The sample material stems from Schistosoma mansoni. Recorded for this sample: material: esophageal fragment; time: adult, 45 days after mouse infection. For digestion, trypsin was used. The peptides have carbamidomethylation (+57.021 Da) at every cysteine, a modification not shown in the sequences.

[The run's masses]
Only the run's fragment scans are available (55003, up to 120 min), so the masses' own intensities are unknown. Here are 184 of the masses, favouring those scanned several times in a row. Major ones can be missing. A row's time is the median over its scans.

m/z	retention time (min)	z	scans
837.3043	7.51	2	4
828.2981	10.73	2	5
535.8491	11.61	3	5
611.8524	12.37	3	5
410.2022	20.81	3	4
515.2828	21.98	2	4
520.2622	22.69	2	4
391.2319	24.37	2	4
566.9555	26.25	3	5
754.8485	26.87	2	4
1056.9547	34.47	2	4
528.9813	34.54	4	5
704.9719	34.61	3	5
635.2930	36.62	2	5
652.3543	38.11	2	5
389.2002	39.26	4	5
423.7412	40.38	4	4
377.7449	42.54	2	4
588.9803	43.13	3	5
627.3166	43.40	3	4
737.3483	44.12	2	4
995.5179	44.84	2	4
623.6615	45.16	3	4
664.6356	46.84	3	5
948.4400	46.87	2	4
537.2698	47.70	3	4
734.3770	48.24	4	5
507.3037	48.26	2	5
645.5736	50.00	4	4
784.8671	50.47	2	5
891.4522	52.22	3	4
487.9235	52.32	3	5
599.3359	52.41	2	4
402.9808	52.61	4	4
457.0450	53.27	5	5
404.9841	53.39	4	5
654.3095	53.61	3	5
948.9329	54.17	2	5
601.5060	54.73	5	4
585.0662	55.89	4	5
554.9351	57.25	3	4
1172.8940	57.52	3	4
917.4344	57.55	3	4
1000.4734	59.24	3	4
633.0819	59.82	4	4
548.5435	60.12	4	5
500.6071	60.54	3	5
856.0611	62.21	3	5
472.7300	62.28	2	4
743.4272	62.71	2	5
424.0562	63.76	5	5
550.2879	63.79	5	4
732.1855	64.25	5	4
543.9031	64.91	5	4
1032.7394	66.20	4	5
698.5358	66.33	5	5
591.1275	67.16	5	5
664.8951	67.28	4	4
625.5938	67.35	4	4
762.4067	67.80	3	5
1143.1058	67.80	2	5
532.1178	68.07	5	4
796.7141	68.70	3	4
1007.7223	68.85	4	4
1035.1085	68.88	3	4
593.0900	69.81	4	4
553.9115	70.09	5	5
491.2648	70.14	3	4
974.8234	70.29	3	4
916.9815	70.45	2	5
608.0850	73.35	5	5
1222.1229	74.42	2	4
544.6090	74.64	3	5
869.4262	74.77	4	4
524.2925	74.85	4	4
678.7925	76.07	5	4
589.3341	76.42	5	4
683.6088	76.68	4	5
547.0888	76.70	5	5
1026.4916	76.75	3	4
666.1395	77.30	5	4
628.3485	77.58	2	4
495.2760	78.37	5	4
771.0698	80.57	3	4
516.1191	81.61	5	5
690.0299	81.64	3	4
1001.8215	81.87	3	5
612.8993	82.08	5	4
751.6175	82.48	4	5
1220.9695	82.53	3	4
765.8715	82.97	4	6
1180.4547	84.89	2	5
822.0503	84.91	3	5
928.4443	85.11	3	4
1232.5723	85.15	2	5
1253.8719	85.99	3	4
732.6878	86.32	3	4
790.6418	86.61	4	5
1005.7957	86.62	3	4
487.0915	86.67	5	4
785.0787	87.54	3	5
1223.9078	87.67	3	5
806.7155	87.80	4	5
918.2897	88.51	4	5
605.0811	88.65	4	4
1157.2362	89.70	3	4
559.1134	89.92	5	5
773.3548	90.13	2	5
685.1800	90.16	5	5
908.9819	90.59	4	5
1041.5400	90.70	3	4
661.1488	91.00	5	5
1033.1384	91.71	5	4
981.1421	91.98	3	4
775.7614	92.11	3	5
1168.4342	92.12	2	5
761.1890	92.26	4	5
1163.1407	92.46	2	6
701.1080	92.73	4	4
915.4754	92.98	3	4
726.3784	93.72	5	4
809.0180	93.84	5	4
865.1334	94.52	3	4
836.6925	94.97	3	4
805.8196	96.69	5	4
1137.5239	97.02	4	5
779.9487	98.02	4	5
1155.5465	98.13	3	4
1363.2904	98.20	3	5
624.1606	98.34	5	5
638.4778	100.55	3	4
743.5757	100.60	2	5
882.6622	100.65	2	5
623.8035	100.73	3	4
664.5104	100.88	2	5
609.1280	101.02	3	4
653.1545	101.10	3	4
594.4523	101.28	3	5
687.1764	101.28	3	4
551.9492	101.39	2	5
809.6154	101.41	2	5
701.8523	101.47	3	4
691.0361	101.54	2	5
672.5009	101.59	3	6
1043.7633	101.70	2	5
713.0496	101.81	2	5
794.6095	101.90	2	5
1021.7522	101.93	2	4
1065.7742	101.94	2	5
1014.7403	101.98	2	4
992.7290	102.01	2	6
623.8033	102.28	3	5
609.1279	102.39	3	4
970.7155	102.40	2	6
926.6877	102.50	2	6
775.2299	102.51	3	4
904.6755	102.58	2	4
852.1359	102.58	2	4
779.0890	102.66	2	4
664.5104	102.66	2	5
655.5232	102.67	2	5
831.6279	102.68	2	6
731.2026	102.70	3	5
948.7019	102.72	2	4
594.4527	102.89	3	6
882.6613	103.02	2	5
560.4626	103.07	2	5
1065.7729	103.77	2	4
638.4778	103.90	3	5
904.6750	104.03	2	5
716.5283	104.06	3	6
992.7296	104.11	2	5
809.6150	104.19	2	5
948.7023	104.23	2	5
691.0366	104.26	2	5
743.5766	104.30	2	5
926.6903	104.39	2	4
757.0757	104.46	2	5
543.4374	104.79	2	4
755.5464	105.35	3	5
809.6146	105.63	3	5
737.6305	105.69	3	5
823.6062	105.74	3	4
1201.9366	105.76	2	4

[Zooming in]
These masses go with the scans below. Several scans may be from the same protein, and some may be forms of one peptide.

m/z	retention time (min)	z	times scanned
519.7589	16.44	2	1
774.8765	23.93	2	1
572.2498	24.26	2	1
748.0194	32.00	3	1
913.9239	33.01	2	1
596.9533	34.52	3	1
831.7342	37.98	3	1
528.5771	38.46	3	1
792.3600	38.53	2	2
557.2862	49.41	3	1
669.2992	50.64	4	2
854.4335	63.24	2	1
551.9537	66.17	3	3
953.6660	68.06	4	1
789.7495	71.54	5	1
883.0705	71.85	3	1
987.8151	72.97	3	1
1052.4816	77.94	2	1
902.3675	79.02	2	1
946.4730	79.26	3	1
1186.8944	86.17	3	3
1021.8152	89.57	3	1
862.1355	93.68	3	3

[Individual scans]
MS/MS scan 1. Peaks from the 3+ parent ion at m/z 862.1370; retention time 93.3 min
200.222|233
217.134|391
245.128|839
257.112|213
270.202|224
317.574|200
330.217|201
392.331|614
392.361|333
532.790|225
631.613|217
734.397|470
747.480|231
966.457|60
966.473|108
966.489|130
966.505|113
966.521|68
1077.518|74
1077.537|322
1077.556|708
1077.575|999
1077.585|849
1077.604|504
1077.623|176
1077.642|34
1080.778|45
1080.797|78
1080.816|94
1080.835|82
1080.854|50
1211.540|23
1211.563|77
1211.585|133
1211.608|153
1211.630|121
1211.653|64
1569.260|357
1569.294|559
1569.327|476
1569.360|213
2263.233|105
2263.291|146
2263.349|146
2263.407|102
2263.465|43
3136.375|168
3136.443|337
Plausible peptides: no confident match

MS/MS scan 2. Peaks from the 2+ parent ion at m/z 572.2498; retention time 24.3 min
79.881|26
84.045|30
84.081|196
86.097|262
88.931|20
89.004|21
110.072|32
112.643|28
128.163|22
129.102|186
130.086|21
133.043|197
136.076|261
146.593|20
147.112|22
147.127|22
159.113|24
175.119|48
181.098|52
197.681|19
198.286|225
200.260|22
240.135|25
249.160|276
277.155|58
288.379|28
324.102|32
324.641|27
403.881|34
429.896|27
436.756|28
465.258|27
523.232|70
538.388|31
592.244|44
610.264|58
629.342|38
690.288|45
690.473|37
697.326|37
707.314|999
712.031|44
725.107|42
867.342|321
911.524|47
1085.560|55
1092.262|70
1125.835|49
Plausible peptides:
* IYCPSSTCR: 0.99
Peak labels: 707.314 is y6, 867.342 is y7, 249.160 is a2, 86.097 is imm. L/I, 136.076 is imm. Y, 133.043 is imm. C(cam), 523.232 is y4, 610.264 is y5, 277.155 is b2, 175.119 is y1, 690.288 is b6-H2O, 592.244 is y5-H2O, 324.102 is int YC

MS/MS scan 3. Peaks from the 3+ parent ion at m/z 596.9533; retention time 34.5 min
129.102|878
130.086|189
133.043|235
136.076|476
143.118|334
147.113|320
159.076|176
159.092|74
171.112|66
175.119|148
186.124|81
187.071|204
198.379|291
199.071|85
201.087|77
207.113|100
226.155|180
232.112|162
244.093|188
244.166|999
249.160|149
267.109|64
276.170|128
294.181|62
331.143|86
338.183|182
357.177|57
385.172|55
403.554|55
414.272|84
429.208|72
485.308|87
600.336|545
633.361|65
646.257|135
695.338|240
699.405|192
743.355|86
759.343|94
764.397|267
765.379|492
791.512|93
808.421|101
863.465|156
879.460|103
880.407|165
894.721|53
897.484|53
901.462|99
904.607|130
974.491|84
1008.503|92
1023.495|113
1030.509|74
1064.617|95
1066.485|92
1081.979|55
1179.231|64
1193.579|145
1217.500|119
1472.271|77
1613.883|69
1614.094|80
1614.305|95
Plausible peptides:
* GKNECGIESDVN[+0.9840]AGIPK: 0.99
Peak labels: 244.166 is y2, 129.102 is y1-H2O, 600.336 is y6, 147.113 is y1, 133.043 is imm. C(cam), 699.405 is y7, 130.086 is y1-NH3, 244.093 is int N[+0.9840]AG, 226.155 is y2-H2O, 646.257 is b6, 901.462 is y9, 759.343 is b7, 485.308 is y5, 331.143 is int CGI, 414.272 is y4, 186.124 is b2, 1030.509 is y10, 429.208 is b4, 357.177 is int N[+0.9840]AGI

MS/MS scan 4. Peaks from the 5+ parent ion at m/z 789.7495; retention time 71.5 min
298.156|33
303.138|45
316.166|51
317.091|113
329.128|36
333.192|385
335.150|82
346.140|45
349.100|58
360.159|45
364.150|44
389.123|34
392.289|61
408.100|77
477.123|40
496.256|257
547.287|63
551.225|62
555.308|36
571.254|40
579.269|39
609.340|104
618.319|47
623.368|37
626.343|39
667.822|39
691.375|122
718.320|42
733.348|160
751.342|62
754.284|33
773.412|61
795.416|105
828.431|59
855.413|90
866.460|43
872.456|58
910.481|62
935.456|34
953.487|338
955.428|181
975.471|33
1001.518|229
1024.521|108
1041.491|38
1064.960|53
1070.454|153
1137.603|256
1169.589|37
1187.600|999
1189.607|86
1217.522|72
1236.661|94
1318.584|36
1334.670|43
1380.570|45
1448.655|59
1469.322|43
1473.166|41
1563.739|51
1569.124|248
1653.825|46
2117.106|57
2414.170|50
Plausible peptides:
* HKPFLSAENLVSCCSSCGMGCNGGFPHSAWLYWK: 0.90
Peak labels: 1187.600 is y9, 333.192 is y2, 953.487 is y7, 496.256 is y3, 1137.603 is b10, 1024.521 is b9, 795.416 is y5, 609.340 is y4, 408.100 is int SCC, 910.481 is b8, 349.100 is int CGM, 316.166 is y2-NH3, 866.460 is y6, 1334.670 is y10, 579.269 is int PHSAW, 623.368 is b5, 1169.589 is y9-H2O, 389.123 is int GCNG
Probable second peptide in the scan: RGPPFAFVEFEDELDASDAVR [z=3] - 547.287 is y5, 555.308 is b5, 618.319 is y6, 626.343 is b6, 733.348 is y7, 773.412 is b7, 975.471 is y9, 1001.518 is b9

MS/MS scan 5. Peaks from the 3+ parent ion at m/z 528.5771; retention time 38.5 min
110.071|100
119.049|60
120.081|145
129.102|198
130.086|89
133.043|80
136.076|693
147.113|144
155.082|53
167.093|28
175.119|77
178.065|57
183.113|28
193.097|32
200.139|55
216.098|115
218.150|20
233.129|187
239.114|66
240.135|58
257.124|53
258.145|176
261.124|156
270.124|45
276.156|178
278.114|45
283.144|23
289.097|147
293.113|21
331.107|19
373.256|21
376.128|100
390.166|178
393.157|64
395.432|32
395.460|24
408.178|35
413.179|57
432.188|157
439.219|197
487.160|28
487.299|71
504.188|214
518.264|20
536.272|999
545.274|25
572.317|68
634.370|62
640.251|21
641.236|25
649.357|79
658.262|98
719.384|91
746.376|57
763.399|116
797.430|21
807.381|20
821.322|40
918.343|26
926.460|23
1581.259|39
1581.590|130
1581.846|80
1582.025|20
Plausible peptides:
* TNCQPGYNIPYEK: 0.99
Peak labels: 536.272 is y4, 136.076 is imm. Y, 504.188 is b4, 129.102 is y1-H2O, 439.219 is y3, 233.129 is int PY-CO, 276.156 is y2, 390.166 is int PYE, 258.145 is y2-H2O, 432.188 is int PGYN, 261.124 is int PY, 289.097 is int CQ, 147.113 is y1, 763.399 is y6, 216.098 is b2, 376.128 is b3, 658.262 is b6, 130.086 is y1-NH3, 133.043 is imm. C(cam), 649.357 is y5, 746.376 is y6-NH3, 155.082 is int PG, 278.114 is int YN, 821.322 is b7, 487.160 is b4-NH3, 918.343 is b8-NH3, 545.274 is int PGYNI, 641.236 is b6-NH3, 926.460 is y7, 293.113 is int YE, 640.251 is b6-H2O, 518.264 is y4-H2O

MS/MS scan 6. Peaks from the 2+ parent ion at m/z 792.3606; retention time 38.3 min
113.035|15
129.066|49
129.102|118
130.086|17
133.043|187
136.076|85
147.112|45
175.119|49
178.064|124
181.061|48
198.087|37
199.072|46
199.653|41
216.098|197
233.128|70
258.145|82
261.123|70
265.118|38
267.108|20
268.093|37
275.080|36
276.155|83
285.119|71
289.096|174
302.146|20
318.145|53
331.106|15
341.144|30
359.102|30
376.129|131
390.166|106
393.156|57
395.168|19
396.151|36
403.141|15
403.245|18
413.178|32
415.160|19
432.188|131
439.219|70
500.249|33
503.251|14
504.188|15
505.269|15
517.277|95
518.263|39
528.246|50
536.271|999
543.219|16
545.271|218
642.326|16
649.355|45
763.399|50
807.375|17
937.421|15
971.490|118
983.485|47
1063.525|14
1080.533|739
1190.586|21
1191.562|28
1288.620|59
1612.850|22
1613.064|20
The same neutral mass as scan 5, at another charge and at about the same time. Recurring here: scan 5's b3, b4, y1, y2, y3, y4, y5 and y6.
Plausible peptides:
* TNCQPGYNIPYEK: 0.99
Peak labels: 536.271 is y4, 1080.533 is y9, 545.271 is int PGYNI, 216.098 is b2, 133.043 is imm. C(cam), 289.096 is int CQ, 432.188 is int PGYN, 376.129 is b3, 129.102 is y1-H2O, 390.166 is int PYE, 136.076 is imm. Y, 276.155 is y2, 258.145 is y2-H2O, 233.128 is int PY-CO, 439.219 is y3, 261.123 is int PY, 318.145 is int PGY, 763.399 is y6, 983.485 is y8, 199.072 is b2-NH3, 649.355 is y5, 147.112 is y1, 518.263 is y4-H2O, 198.087 is b2-H2O, 275.080 is int NC, 359.102 is b3-NH3, 1191.562 is y10-NH3, 1190.586 is y10-H2O, 130.086 is y1-NH3, 642.326 is int PGYNIP, 504.188 is b4, 403.141 is int NCQ, 503.251 is int IPYE

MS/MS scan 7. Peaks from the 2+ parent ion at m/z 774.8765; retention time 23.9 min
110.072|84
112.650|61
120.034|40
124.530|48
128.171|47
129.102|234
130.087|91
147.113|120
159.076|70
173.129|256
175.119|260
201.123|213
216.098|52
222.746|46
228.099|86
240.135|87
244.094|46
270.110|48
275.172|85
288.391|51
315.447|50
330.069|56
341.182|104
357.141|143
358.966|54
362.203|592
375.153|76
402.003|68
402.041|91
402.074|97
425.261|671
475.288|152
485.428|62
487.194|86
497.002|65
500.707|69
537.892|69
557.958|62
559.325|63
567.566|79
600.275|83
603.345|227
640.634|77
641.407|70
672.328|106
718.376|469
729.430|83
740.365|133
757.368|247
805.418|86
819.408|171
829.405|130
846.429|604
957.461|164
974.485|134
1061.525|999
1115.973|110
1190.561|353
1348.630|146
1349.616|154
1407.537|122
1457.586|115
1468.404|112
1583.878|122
Plausible peptides:
* ISGTESQQDQISGAK: 0.99
Peak labels: 1061.525 is y10, 846.429 is y8, 362.203 is y4, 718.376 is y7, 1190.561 is y11, 173.129 is a2, 129.102 is y1-H2O, 603.345 is y6, 201.123 is b2, 957.461 is y9-NH3, 475.288 is y5, 1348.630 is y13, 974.485 is y9, 829.405 is y8-NH3, 147.113 is y1, 341.182 is b4-H2O, 130.087 is y1-NH3, 240.135 is b3-H2O, 275.172 is y3, 375.153 is int SGTE, 159.076 is int GT, 216.098 is int SQ, 244.094 is int QD

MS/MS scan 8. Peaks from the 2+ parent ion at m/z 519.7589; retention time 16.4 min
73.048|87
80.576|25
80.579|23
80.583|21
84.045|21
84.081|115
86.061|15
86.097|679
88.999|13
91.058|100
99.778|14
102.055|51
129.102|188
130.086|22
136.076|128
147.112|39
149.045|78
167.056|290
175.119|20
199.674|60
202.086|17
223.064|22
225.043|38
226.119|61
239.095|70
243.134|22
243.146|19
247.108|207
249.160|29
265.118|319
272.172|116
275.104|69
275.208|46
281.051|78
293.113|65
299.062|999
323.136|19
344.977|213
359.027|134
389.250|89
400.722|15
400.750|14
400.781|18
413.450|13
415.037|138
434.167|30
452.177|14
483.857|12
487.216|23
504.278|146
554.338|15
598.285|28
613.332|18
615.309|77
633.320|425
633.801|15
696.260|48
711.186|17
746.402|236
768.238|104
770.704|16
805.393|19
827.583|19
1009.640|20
Plausible peptides:
* EYIEDNKK: 0.99
Peak labels: 86.097 is imm. L/I, 633.320 is y5, 265.118 is a2, 746.402 is y6, 129.102 is y1-H2O, 504.278 is y4, 136.076 is imm. Y, 84.081 is imm. K-NH3, 389.250 is y3, 615.309 is y5-H2O, 275.104 is b2-H2O, 293.113 is b2, 102.055 is a1, 275.208 is y2, 147.112 is y1, 487.216 is int EDNK, 130.086 is y1-NH3, 84.045 is imm. E-H2O

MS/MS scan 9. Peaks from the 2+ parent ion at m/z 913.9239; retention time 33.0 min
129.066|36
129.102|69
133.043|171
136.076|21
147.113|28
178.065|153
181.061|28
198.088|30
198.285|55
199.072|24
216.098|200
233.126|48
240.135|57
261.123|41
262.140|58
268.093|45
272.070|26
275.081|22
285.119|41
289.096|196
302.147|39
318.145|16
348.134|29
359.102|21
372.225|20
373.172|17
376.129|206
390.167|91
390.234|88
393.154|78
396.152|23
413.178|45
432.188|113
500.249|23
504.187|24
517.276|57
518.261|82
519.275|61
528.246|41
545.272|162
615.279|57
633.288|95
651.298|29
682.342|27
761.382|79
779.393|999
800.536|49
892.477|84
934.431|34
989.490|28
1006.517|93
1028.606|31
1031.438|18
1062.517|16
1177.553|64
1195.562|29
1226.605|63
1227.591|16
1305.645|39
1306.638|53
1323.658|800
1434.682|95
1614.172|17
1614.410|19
Against scan 5, this peptide measures about 243.12 Da heavier. Recurring here: that scan's b2, b3, b4 and y1. Moved by the same mass: scan 5's y2 to 519.275 (y4 here), y3 to 682.342 (y5 here), y4 to 779.393 (y6 here), y5 to 892.477 (y7 here), y6 to 1006.517 (y8 here).
Plausible peptides:
* TNCQPGYNIPYEKDK: 0.99
Peak labels: 779.393 is y6, 1323.658 is y11, 376.129 is b3, 216.098 is b2, 289.096 is int CQ, 133.043 is imm. C(cam), 545.272 is int PGYNI, 432.188 is int PGYN, 633.288 is int PYEKD, 1434.682 is y12-NH3, 1006.517 is y8, 390.167 is int PYE, 390.234 is y3, 892.477 is y7, 518.261 is int PYEK, 761.382 is y6-H2O, 129.102 is y1-H2O, 1226.605 is y10, 519.275 is y4, 262.140 is y2, 1306.638 is y11-NH3, 261.123 is int PY, 1305.645 is y11-H2O, 198.088 is b2-H2O, 348.134 is a3, 989.490 is y8-NH3, 147.113 is y1, 682.342 is y5, 504.187 is b4, 199.072 is b2-NH3, 275.081 is int NC, 359.102 is b3-NH3, 136.076 is imm. Y, 372.225 is y3-H2O, 373.172 is int EKD, 318.145 is int PGY

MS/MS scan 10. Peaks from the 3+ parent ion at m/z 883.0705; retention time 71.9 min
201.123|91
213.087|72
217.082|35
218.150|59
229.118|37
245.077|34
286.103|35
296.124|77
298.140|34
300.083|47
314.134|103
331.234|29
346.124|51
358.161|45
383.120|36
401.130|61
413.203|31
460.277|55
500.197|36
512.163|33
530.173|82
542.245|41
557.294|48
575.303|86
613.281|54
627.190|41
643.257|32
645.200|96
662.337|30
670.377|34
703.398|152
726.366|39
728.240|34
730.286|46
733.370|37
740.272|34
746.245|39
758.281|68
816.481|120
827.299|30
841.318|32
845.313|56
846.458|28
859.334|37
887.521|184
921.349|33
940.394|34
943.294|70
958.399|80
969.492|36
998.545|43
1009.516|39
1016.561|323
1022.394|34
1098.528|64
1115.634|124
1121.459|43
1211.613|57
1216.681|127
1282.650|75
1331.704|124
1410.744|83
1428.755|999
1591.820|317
Plausible peptides:
* VTDS[+79.9663]DTEDIYPDTVEALKDELAK: 0.75
* VTDSDT[+79.9663]EDIYPDTVEALKDELAK: 0.15
The peaks do not settle the modification site.
Peak labels (first sequence): 1428.755 is y13, 1016.561 is y9, 1591.820 is y14, 887.521 is y8, 703.398 is y6, 1216.681 is y11, 1115.634 is y10, 1331.704 is y12, 816.481 is y7, 314.134 is int PDT, 201.123 is b2, 575.303 is y5, 1410.744 is y13-H2O, 958.399 is b9-H3PO4, 296.124 is int PDT-H2O, 213.087 is int PD, 943.294 is b8, 218.150 is y2, 845.313 is b8-H3PO4, 460.277 is y4, 613.281 is int PDTVEA, 346.124 is int DTE, 557.294 is y5-H2O, 730.286 is b7-H3PO4, 358.161 is int EDI, 998.545 is y9-H2O, 1121.459 is b10-H3PO4, 542.245 is int PDTVE, 229.118 is int DI, 500.197 is b5-H3PO4, 217.082 is int TD, 245.077 is int ED, 298.140 is b3-H2O, 413.203 is int PDTV, 331.234 is y3

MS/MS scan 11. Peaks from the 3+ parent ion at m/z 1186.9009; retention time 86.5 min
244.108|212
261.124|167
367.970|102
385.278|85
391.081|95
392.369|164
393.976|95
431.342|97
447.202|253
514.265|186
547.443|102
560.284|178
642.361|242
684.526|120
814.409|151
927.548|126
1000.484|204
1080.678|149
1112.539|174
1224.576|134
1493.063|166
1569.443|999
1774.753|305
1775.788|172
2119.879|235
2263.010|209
Plausible peptides:
* LLGWGEENNVPYWLIANSWNSDWGDKGYFK: 0.60
Peak labels: 447.202 is int PYW, 642.361 is y5, 1000.484 is y8, 514.265 is y4, 560.284 is int PYWL, 1112.539 is b10, 814.409 is y7

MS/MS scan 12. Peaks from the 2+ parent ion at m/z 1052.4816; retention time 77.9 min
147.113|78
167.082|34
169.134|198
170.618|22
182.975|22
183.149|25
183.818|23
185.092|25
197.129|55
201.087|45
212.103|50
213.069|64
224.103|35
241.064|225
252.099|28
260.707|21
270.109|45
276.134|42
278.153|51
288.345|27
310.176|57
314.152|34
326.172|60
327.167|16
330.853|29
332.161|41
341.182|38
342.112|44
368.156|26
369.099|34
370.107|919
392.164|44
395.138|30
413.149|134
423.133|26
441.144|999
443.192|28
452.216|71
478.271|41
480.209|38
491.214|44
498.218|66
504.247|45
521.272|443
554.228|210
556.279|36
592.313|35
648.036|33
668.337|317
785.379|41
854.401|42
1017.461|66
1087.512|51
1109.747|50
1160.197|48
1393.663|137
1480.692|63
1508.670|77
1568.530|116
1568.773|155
Plausible peptides:
* N[+0.9840]GPVEVDFEVYADFPNYK: 0.85
Peak labels: 521.272 is y4, 668.337 is y5, 147.113 is y1, 498.218 is b5, 1017.461 is y8, 326.172 is int PVE, 310.176 is y2, 270.109 is b3, 504.247 is y4-NH3, 491.214 is int EVDF, 854.401 is y7, 480.209 is b5-H2O, 252.099 is b3-H2O

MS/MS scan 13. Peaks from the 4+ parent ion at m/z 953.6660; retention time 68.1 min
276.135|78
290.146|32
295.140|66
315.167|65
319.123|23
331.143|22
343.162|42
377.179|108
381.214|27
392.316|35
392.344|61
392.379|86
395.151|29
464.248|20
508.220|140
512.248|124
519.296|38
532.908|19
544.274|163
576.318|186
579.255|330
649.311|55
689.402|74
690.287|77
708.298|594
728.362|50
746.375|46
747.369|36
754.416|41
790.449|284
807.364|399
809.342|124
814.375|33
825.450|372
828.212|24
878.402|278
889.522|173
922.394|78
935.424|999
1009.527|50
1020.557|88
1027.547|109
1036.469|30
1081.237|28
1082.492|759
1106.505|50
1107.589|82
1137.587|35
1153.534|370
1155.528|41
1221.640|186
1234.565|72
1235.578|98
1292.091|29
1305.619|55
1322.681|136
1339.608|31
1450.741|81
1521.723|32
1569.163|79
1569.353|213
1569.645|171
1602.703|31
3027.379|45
Plausible peptides:
* VEWPHCPSISEIRDQSSCGSCWAFGAVEAMSDR: 0.90
Peak labels: 935.424 is y9, 1082.492 is y10, 708.298 is y6, 807.364 is y7, 1153.534 is y11, 579.255 is y5, 878.402 is y8, 1569.645 is y14-NH3, 508.220 is y4, 809.342 is b6, 512.248 is b4, 377.179 is y3, 276.135 is int AFG, 690.287 is y6-H2O, 649.311 is b5, 1106.505 is b9, 290.146 is y2, 1339.608 is y12, 395.151 is int PHC

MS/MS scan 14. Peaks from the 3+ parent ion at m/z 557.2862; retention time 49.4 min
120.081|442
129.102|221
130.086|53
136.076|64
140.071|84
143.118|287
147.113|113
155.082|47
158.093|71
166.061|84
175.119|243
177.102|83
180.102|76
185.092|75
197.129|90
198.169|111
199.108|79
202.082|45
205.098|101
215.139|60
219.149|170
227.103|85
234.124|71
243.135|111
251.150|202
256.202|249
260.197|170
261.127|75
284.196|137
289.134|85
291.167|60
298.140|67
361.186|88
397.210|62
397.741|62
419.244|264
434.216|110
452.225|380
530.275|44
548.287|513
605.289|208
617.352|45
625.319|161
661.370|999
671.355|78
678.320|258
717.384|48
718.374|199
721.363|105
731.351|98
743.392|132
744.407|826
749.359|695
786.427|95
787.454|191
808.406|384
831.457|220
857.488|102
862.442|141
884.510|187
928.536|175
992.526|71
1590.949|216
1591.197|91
Plausible peptides:
* IHSNPEAIM[+15.9949]LELMR: 0.99
Peak labels: 661.370 is y5, 744.407 is y6-CH4SO, 749.359 is b7, 548.287 is y4, 808.406 is y6, 452.225 is b4, 419.244 is y3, 678.320 is b6, 175.119 is y1, 251.150 is b2, 862.442 is b8, 243.135 is int LE, 434.216 is b4-H2O, 721.363 is a7, 857.488 is y7-CH4SO, 731.351 is b7-H2O, 227.103 is int PE, 289.134 is y2-NH3, 199.108 is int PE-CO, 261.127 is int IM[+15.9949], 158.093 is y1-NH3, 992.526 is y8, 298.140 is int PEA, 215.139 is int LE-CO, 202.082 is int SN, 530.275 is y4-H2O

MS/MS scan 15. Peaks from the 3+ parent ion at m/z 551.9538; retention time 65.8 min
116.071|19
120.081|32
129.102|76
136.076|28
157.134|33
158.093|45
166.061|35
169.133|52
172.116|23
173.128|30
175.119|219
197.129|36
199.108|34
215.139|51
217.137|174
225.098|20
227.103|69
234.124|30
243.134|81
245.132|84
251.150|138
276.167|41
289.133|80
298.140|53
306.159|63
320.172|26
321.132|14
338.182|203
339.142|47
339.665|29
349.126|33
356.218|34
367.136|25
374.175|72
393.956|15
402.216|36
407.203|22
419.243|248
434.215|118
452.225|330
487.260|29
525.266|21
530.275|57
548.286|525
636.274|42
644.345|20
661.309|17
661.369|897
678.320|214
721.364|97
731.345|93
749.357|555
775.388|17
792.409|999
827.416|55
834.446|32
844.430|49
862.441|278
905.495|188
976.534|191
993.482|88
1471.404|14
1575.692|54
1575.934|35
Against scan 14, the neutral mass is about 16.00 Da lighter. Shared peaks include scan 14's b4, b6, b7, b8, y1, y3, y4 and y5. Shifted by that mass: scan 14's y6 to 792.409, y8 to 976.534.
Plausible peptides:
* IHSNPEAIMLELMR: 0.99
Peak labels: 792.409 is y6, 661.369 is y5, 749.357 is b7, 548.286 is y4, 452.225 is b4, 862.441 is b8, 419.243 is y3, 175.119 is y1, 678.320 is b6, 338.182 is b3, 976.534 is y8, 905.495 is y7, 217.137 is int IM-CO, 251.150 is b2, 434.215 is b4-H2O, 721.364 is a7, 731.345 is b7-H2O, 993.482 is b9, 245.132 is int IM, 243.134 is int LE, 289.133 is y2-NH3, 374.175 is int MLE, 227.103 is int PE, 306.159 is y2, 530.275 is y4-H2O, 298.140 is int PEA, 215.139 is int LE-CO, 844.430 is b8-H2O, 339.142 is int HSN, 158.093 is y1-NH3, 402.216 is y3-NH3, 356.218 is int LEL, 199.108 is int PE-CO, 834.446 is a8, 339.665 is b6 2+, 487.260 is int IMLE, 320.172 is b3-H2O, 225.098 is int HS, 644.345 is y5-NH3, 775.388 is y6-NH3, 321.132 is int HSN-H2O

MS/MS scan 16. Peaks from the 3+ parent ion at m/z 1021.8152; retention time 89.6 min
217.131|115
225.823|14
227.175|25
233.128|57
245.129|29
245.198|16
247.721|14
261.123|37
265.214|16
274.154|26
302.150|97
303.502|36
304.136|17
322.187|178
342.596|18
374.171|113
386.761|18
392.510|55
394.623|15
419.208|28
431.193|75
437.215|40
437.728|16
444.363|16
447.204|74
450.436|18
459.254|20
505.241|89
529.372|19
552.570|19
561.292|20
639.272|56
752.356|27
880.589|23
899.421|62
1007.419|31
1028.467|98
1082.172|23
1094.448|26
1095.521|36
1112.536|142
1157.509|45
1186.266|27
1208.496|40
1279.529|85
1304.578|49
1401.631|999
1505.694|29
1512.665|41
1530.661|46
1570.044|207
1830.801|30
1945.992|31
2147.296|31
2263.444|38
Plausible peptides:
* LLGWGEENNVPYWLIANSWNSDWGDK: 0.90
Peak labels: 1112.536 is b10, 505.241 is y4, 1279.529 is y11, 899.421 is b8, 1208.496 is y10, 1007.419 is y8, 1505.694 is y13, 1094.448 is y9, 227.175 is b2
Probable second peptide in the scan: IVGPFEPFEEFLSDDFR [z=2] - 322.187 is y2, 437.215 is y3, 639.272 is y5, 752.356 is y6, 1028.467 is y8, 1157.509 is y9, 1304.578 is y10, 1401.631 is y11, 1530.661 is y12

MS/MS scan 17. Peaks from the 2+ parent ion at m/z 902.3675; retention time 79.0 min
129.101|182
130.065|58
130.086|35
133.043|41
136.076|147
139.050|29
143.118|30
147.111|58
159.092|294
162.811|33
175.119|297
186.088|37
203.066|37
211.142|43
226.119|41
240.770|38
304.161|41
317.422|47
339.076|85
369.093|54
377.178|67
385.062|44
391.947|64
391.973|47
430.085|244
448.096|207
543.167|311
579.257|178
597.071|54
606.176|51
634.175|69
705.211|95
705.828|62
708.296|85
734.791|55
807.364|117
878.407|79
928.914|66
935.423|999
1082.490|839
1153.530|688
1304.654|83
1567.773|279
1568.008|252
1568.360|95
Relative to scan 13, this peptide measures about 2007.91 Da lighter. Shared peaks include that scan's y3, y5, y6, y7, y8, y9, y10 and y11.
Plausible peptides:
* CGSCWAFGAVEAMSDR: 0.99
Peak labels: 935.423 is y9, 1082.490 is y10, 1153.530 is y11, 175.119 is y1, 159.092 is imm. W, 579.257 is y5, 807.364 is y7, 708.296 is y6, 878.407 is y8, 377.178 is y3, 133.043 is a1, 203.066 is int SD

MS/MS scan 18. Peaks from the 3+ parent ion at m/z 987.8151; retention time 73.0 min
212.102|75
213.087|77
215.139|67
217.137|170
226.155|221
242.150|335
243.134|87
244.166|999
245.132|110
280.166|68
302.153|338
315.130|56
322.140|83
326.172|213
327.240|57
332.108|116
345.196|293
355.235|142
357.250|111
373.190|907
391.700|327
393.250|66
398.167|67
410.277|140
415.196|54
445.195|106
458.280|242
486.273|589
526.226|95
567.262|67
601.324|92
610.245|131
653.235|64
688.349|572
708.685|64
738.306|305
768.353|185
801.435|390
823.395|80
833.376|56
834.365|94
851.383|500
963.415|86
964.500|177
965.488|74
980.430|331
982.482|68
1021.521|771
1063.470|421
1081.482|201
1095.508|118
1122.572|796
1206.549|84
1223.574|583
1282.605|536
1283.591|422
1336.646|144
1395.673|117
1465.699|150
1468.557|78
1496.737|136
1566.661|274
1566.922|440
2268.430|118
Plausible peptides:
* MLGALPDPNGEQLETLCTGYISDELPK: 0.99
Peak labels: 244.166 is y2, 373.190 is b4, 1122.572 is y10, 1021.521 is y9, 486.273 is b5, 1223.574 is b12, 688.349 is y6, 1282.605 is y11, 801.435 is y7, 302.153 is b3, 242.150 is int QL, 345.196 is a4, 458.280 is a5, 226.155 is y2-H2O, 326.172 is int LPD, 964.500 is y8, 217.137 is a2, 1465.699 is b14, 1336.646 is b13, 355.235 is int LGAL, 1496.737 is y13, 610.245 is int PDPNGE, 1095.508 is b11, 1395.673 is y12, 332.108 is int SDE, 357.250 is y3, 245.132 is b2, 445.195 is int ISDE, 526.226 is int PNGEQ, 601.324 is y5, 243.134 is int LE, 1206.549 is b12-NH3, 322.140 is int TGY, 213.087 is int PD, 212.102 is int PN, 215.139 is int TL, 398.167 is int PNGE, 315.130 is int GEQ

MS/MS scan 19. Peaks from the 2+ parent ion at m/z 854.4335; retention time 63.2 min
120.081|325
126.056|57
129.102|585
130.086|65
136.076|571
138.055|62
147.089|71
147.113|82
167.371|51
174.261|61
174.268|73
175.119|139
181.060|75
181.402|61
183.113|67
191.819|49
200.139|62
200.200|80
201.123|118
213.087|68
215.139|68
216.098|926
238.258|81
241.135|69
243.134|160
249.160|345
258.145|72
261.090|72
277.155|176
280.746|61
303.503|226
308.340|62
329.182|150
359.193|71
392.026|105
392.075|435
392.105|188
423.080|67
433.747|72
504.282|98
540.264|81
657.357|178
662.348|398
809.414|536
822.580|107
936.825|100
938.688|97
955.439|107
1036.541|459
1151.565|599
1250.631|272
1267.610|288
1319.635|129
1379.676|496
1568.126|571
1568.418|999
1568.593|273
Plausible peptides:
* SQIEVDNLFGTELSR: 0.99
Peak labels: 216.098 is b2, 1151.565 is y10, 809.414 is y7, 1379.676 is y12, 1036.541 is y9, 662.348 is y6, 120.081 is imm. F, 1250.631 is y11, 329.182 is b3, 175.119 is y1, 504.282 is y4, 540.264 is b5-NH3

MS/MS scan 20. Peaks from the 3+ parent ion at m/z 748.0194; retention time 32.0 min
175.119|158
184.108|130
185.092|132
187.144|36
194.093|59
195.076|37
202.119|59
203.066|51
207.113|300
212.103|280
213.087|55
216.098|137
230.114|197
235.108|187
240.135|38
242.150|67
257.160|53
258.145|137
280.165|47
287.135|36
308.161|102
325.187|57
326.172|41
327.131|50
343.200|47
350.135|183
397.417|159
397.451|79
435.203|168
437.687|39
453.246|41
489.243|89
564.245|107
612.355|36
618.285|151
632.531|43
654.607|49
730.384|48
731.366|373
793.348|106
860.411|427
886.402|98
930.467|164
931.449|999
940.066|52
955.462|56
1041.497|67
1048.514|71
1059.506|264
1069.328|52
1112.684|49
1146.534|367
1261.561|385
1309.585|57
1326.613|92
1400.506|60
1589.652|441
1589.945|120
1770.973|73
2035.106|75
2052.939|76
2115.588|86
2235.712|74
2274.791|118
Plausible peptides:
* QTLQTNTEYDRVTQECQK: 0.90
Peak labels: 212.103 is b2-H2O, 230.114 is b2, 435.203 is y3, 258.145 is y2-NH3, 564.245 is y4, 793.348 is y6, 886.402 is y14 2+, 1326.613 is y10, 1048.514 is y8, 202.119 is a2, 325.187 is b3-H2O, 1309.585 is y10-NH3, 213.087 is b2-NH3, 257.160 is y2-H2O, 343.200 is b3, 326.172 is b3-NH3, 453.246 is b4-H2O

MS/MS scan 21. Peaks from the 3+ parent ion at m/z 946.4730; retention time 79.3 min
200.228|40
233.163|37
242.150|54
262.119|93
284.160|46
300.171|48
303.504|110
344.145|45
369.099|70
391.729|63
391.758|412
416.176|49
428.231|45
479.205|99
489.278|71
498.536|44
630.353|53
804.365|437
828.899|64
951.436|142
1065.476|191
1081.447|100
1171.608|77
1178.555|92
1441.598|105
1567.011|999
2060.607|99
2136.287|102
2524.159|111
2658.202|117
Plausible peptides:
* LWQLTELPTQSFTNLNFPVESGCR: 0.90
Peak labels: 804.365 is y7, 1065.476 is y9, 951.436 is y8, 479.205 is y4, 1178.555 is y10, 300.171 is b2, 428.231 is b3

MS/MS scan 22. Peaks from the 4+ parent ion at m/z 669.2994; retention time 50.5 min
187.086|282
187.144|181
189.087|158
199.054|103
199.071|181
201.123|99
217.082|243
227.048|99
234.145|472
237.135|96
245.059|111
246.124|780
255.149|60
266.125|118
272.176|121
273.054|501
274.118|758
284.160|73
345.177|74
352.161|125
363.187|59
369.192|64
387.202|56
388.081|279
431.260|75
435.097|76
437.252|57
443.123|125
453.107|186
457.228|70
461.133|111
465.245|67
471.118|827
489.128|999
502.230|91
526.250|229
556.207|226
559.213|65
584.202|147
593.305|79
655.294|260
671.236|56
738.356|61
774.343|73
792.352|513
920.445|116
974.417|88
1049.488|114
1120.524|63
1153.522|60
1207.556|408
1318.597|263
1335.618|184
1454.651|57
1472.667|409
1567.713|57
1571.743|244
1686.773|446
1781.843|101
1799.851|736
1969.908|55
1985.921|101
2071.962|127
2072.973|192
Plausible peptides: none found

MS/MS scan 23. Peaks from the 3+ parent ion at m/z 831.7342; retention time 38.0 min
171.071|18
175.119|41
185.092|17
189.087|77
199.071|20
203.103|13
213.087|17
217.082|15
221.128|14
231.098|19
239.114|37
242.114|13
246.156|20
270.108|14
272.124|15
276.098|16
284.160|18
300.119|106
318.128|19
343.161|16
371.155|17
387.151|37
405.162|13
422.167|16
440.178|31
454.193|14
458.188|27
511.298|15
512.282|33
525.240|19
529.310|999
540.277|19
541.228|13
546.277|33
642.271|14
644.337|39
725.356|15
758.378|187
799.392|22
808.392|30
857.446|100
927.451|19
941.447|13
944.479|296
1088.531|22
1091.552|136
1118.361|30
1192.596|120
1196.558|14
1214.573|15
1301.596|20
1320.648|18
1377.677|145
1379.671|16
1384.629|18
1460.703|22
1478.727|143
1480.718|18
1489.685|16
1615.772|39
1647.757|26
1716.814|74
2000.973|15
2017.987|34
Plausible peptides: no peptide assigned

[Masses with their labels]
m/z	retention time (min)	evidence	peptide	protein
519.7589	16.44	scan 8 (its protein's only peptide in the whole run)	EYIEDNKK	Developmentally regulated antigen 10.3 (Q86D79) (rests on one peptide)
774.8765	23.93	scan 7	ISGTESQQDQISGAK	PSP domain-containing protein (A0A5K4FAS4)
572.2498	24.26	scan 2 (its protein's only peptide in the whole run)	IYCPSSTCR	RBR-type E3 ubiquitin transferase (A0A3Q0KLS3) (rests on one peptide)
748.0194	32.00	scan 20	QTLQTNTEYDRVTQECQK	Endoplasmic reticulum transmembrane protein (A0A3Q0KTV7)
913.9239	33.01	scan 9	TNCQPGYNIPYEKDK	cb2
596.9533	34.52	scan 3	GKNECGIESDVN[+0.9840]AGIPK	cb2
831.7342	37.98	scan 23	unknown	-
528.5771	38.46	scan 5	TNCQPGYNIPYEK	cb2
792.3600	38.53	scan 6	TNCQPGYNIPYEK	cb2
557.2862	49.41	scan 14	IHSNPEAIM[+15.9949]LELMR	cb2
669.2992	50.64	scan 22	unknown	-
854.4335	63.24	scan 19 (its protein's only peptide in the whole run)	SQIEVDNLFGTELSR	Nucleoporin p58/p45 (G4VD04) (rests on one peptide)
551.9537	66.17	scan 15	IHSNPEAIMLELMR	cb2
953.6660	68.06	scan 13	VEWPHCPSISEIRDQSSCGSCWAFGAVEAMSDR	cb2
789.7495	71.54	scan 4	HKPFLSAENLVSCCSSCGMGCNGGFPHSAWLYWK	cb2
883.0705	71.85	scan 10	VTDS[+79.9663]DTEDIYPDTVEALKDELAK (site uncertain)	Endoplasmic reticulum transmembrane protein (A0A3Q0KTV7)
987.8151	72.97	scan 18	MLGALPDPNGEQLETLCTGYISDELPK	cb2
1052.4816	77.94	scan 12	N[+0.9840]GPVEVDFEVYADFPNYK	cb2
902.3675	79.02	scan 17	CGSCWAFGAVEAMSDR	cb2
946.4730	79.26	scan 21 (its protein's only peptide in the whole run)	LWQLTELPTQSFTNLNFPVESGCR	Serine/threonine-protein phosphatase 2A 55 kDa regulatory subunit B (A0A3Q0KG74) (rests on one peptide)
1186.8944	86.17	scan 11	LLGWGEENNVPYWLIANSWNSDWGDKGYFK (uncertain)	cb2, if the peptide is right
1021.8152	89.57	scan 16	LLGWGEENNVPYWLIANSWNSDWGDK	cb2
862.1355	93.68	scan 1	unknown	-

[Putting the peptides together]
- Scans 3, 4, 5, 6, 9, 12, 13, 14, 15, 16, 17 and 18: 10 peptides of Cathepsin B-like cysteine proteinase (cb2, Q95PM1). These scans cover residues 70-96, 102-134, 143-176, 222-236, 245-276, 295-320 and 328-344 of its 347 residues. Scan 11 may belong here too.
- Scans 10 and 20: 2 peptides of Endoplasmic reticulum transmembrane protein (A0A3Q0KTV7). These scans cover residues 157-179 and 204-221 of its 240 residues.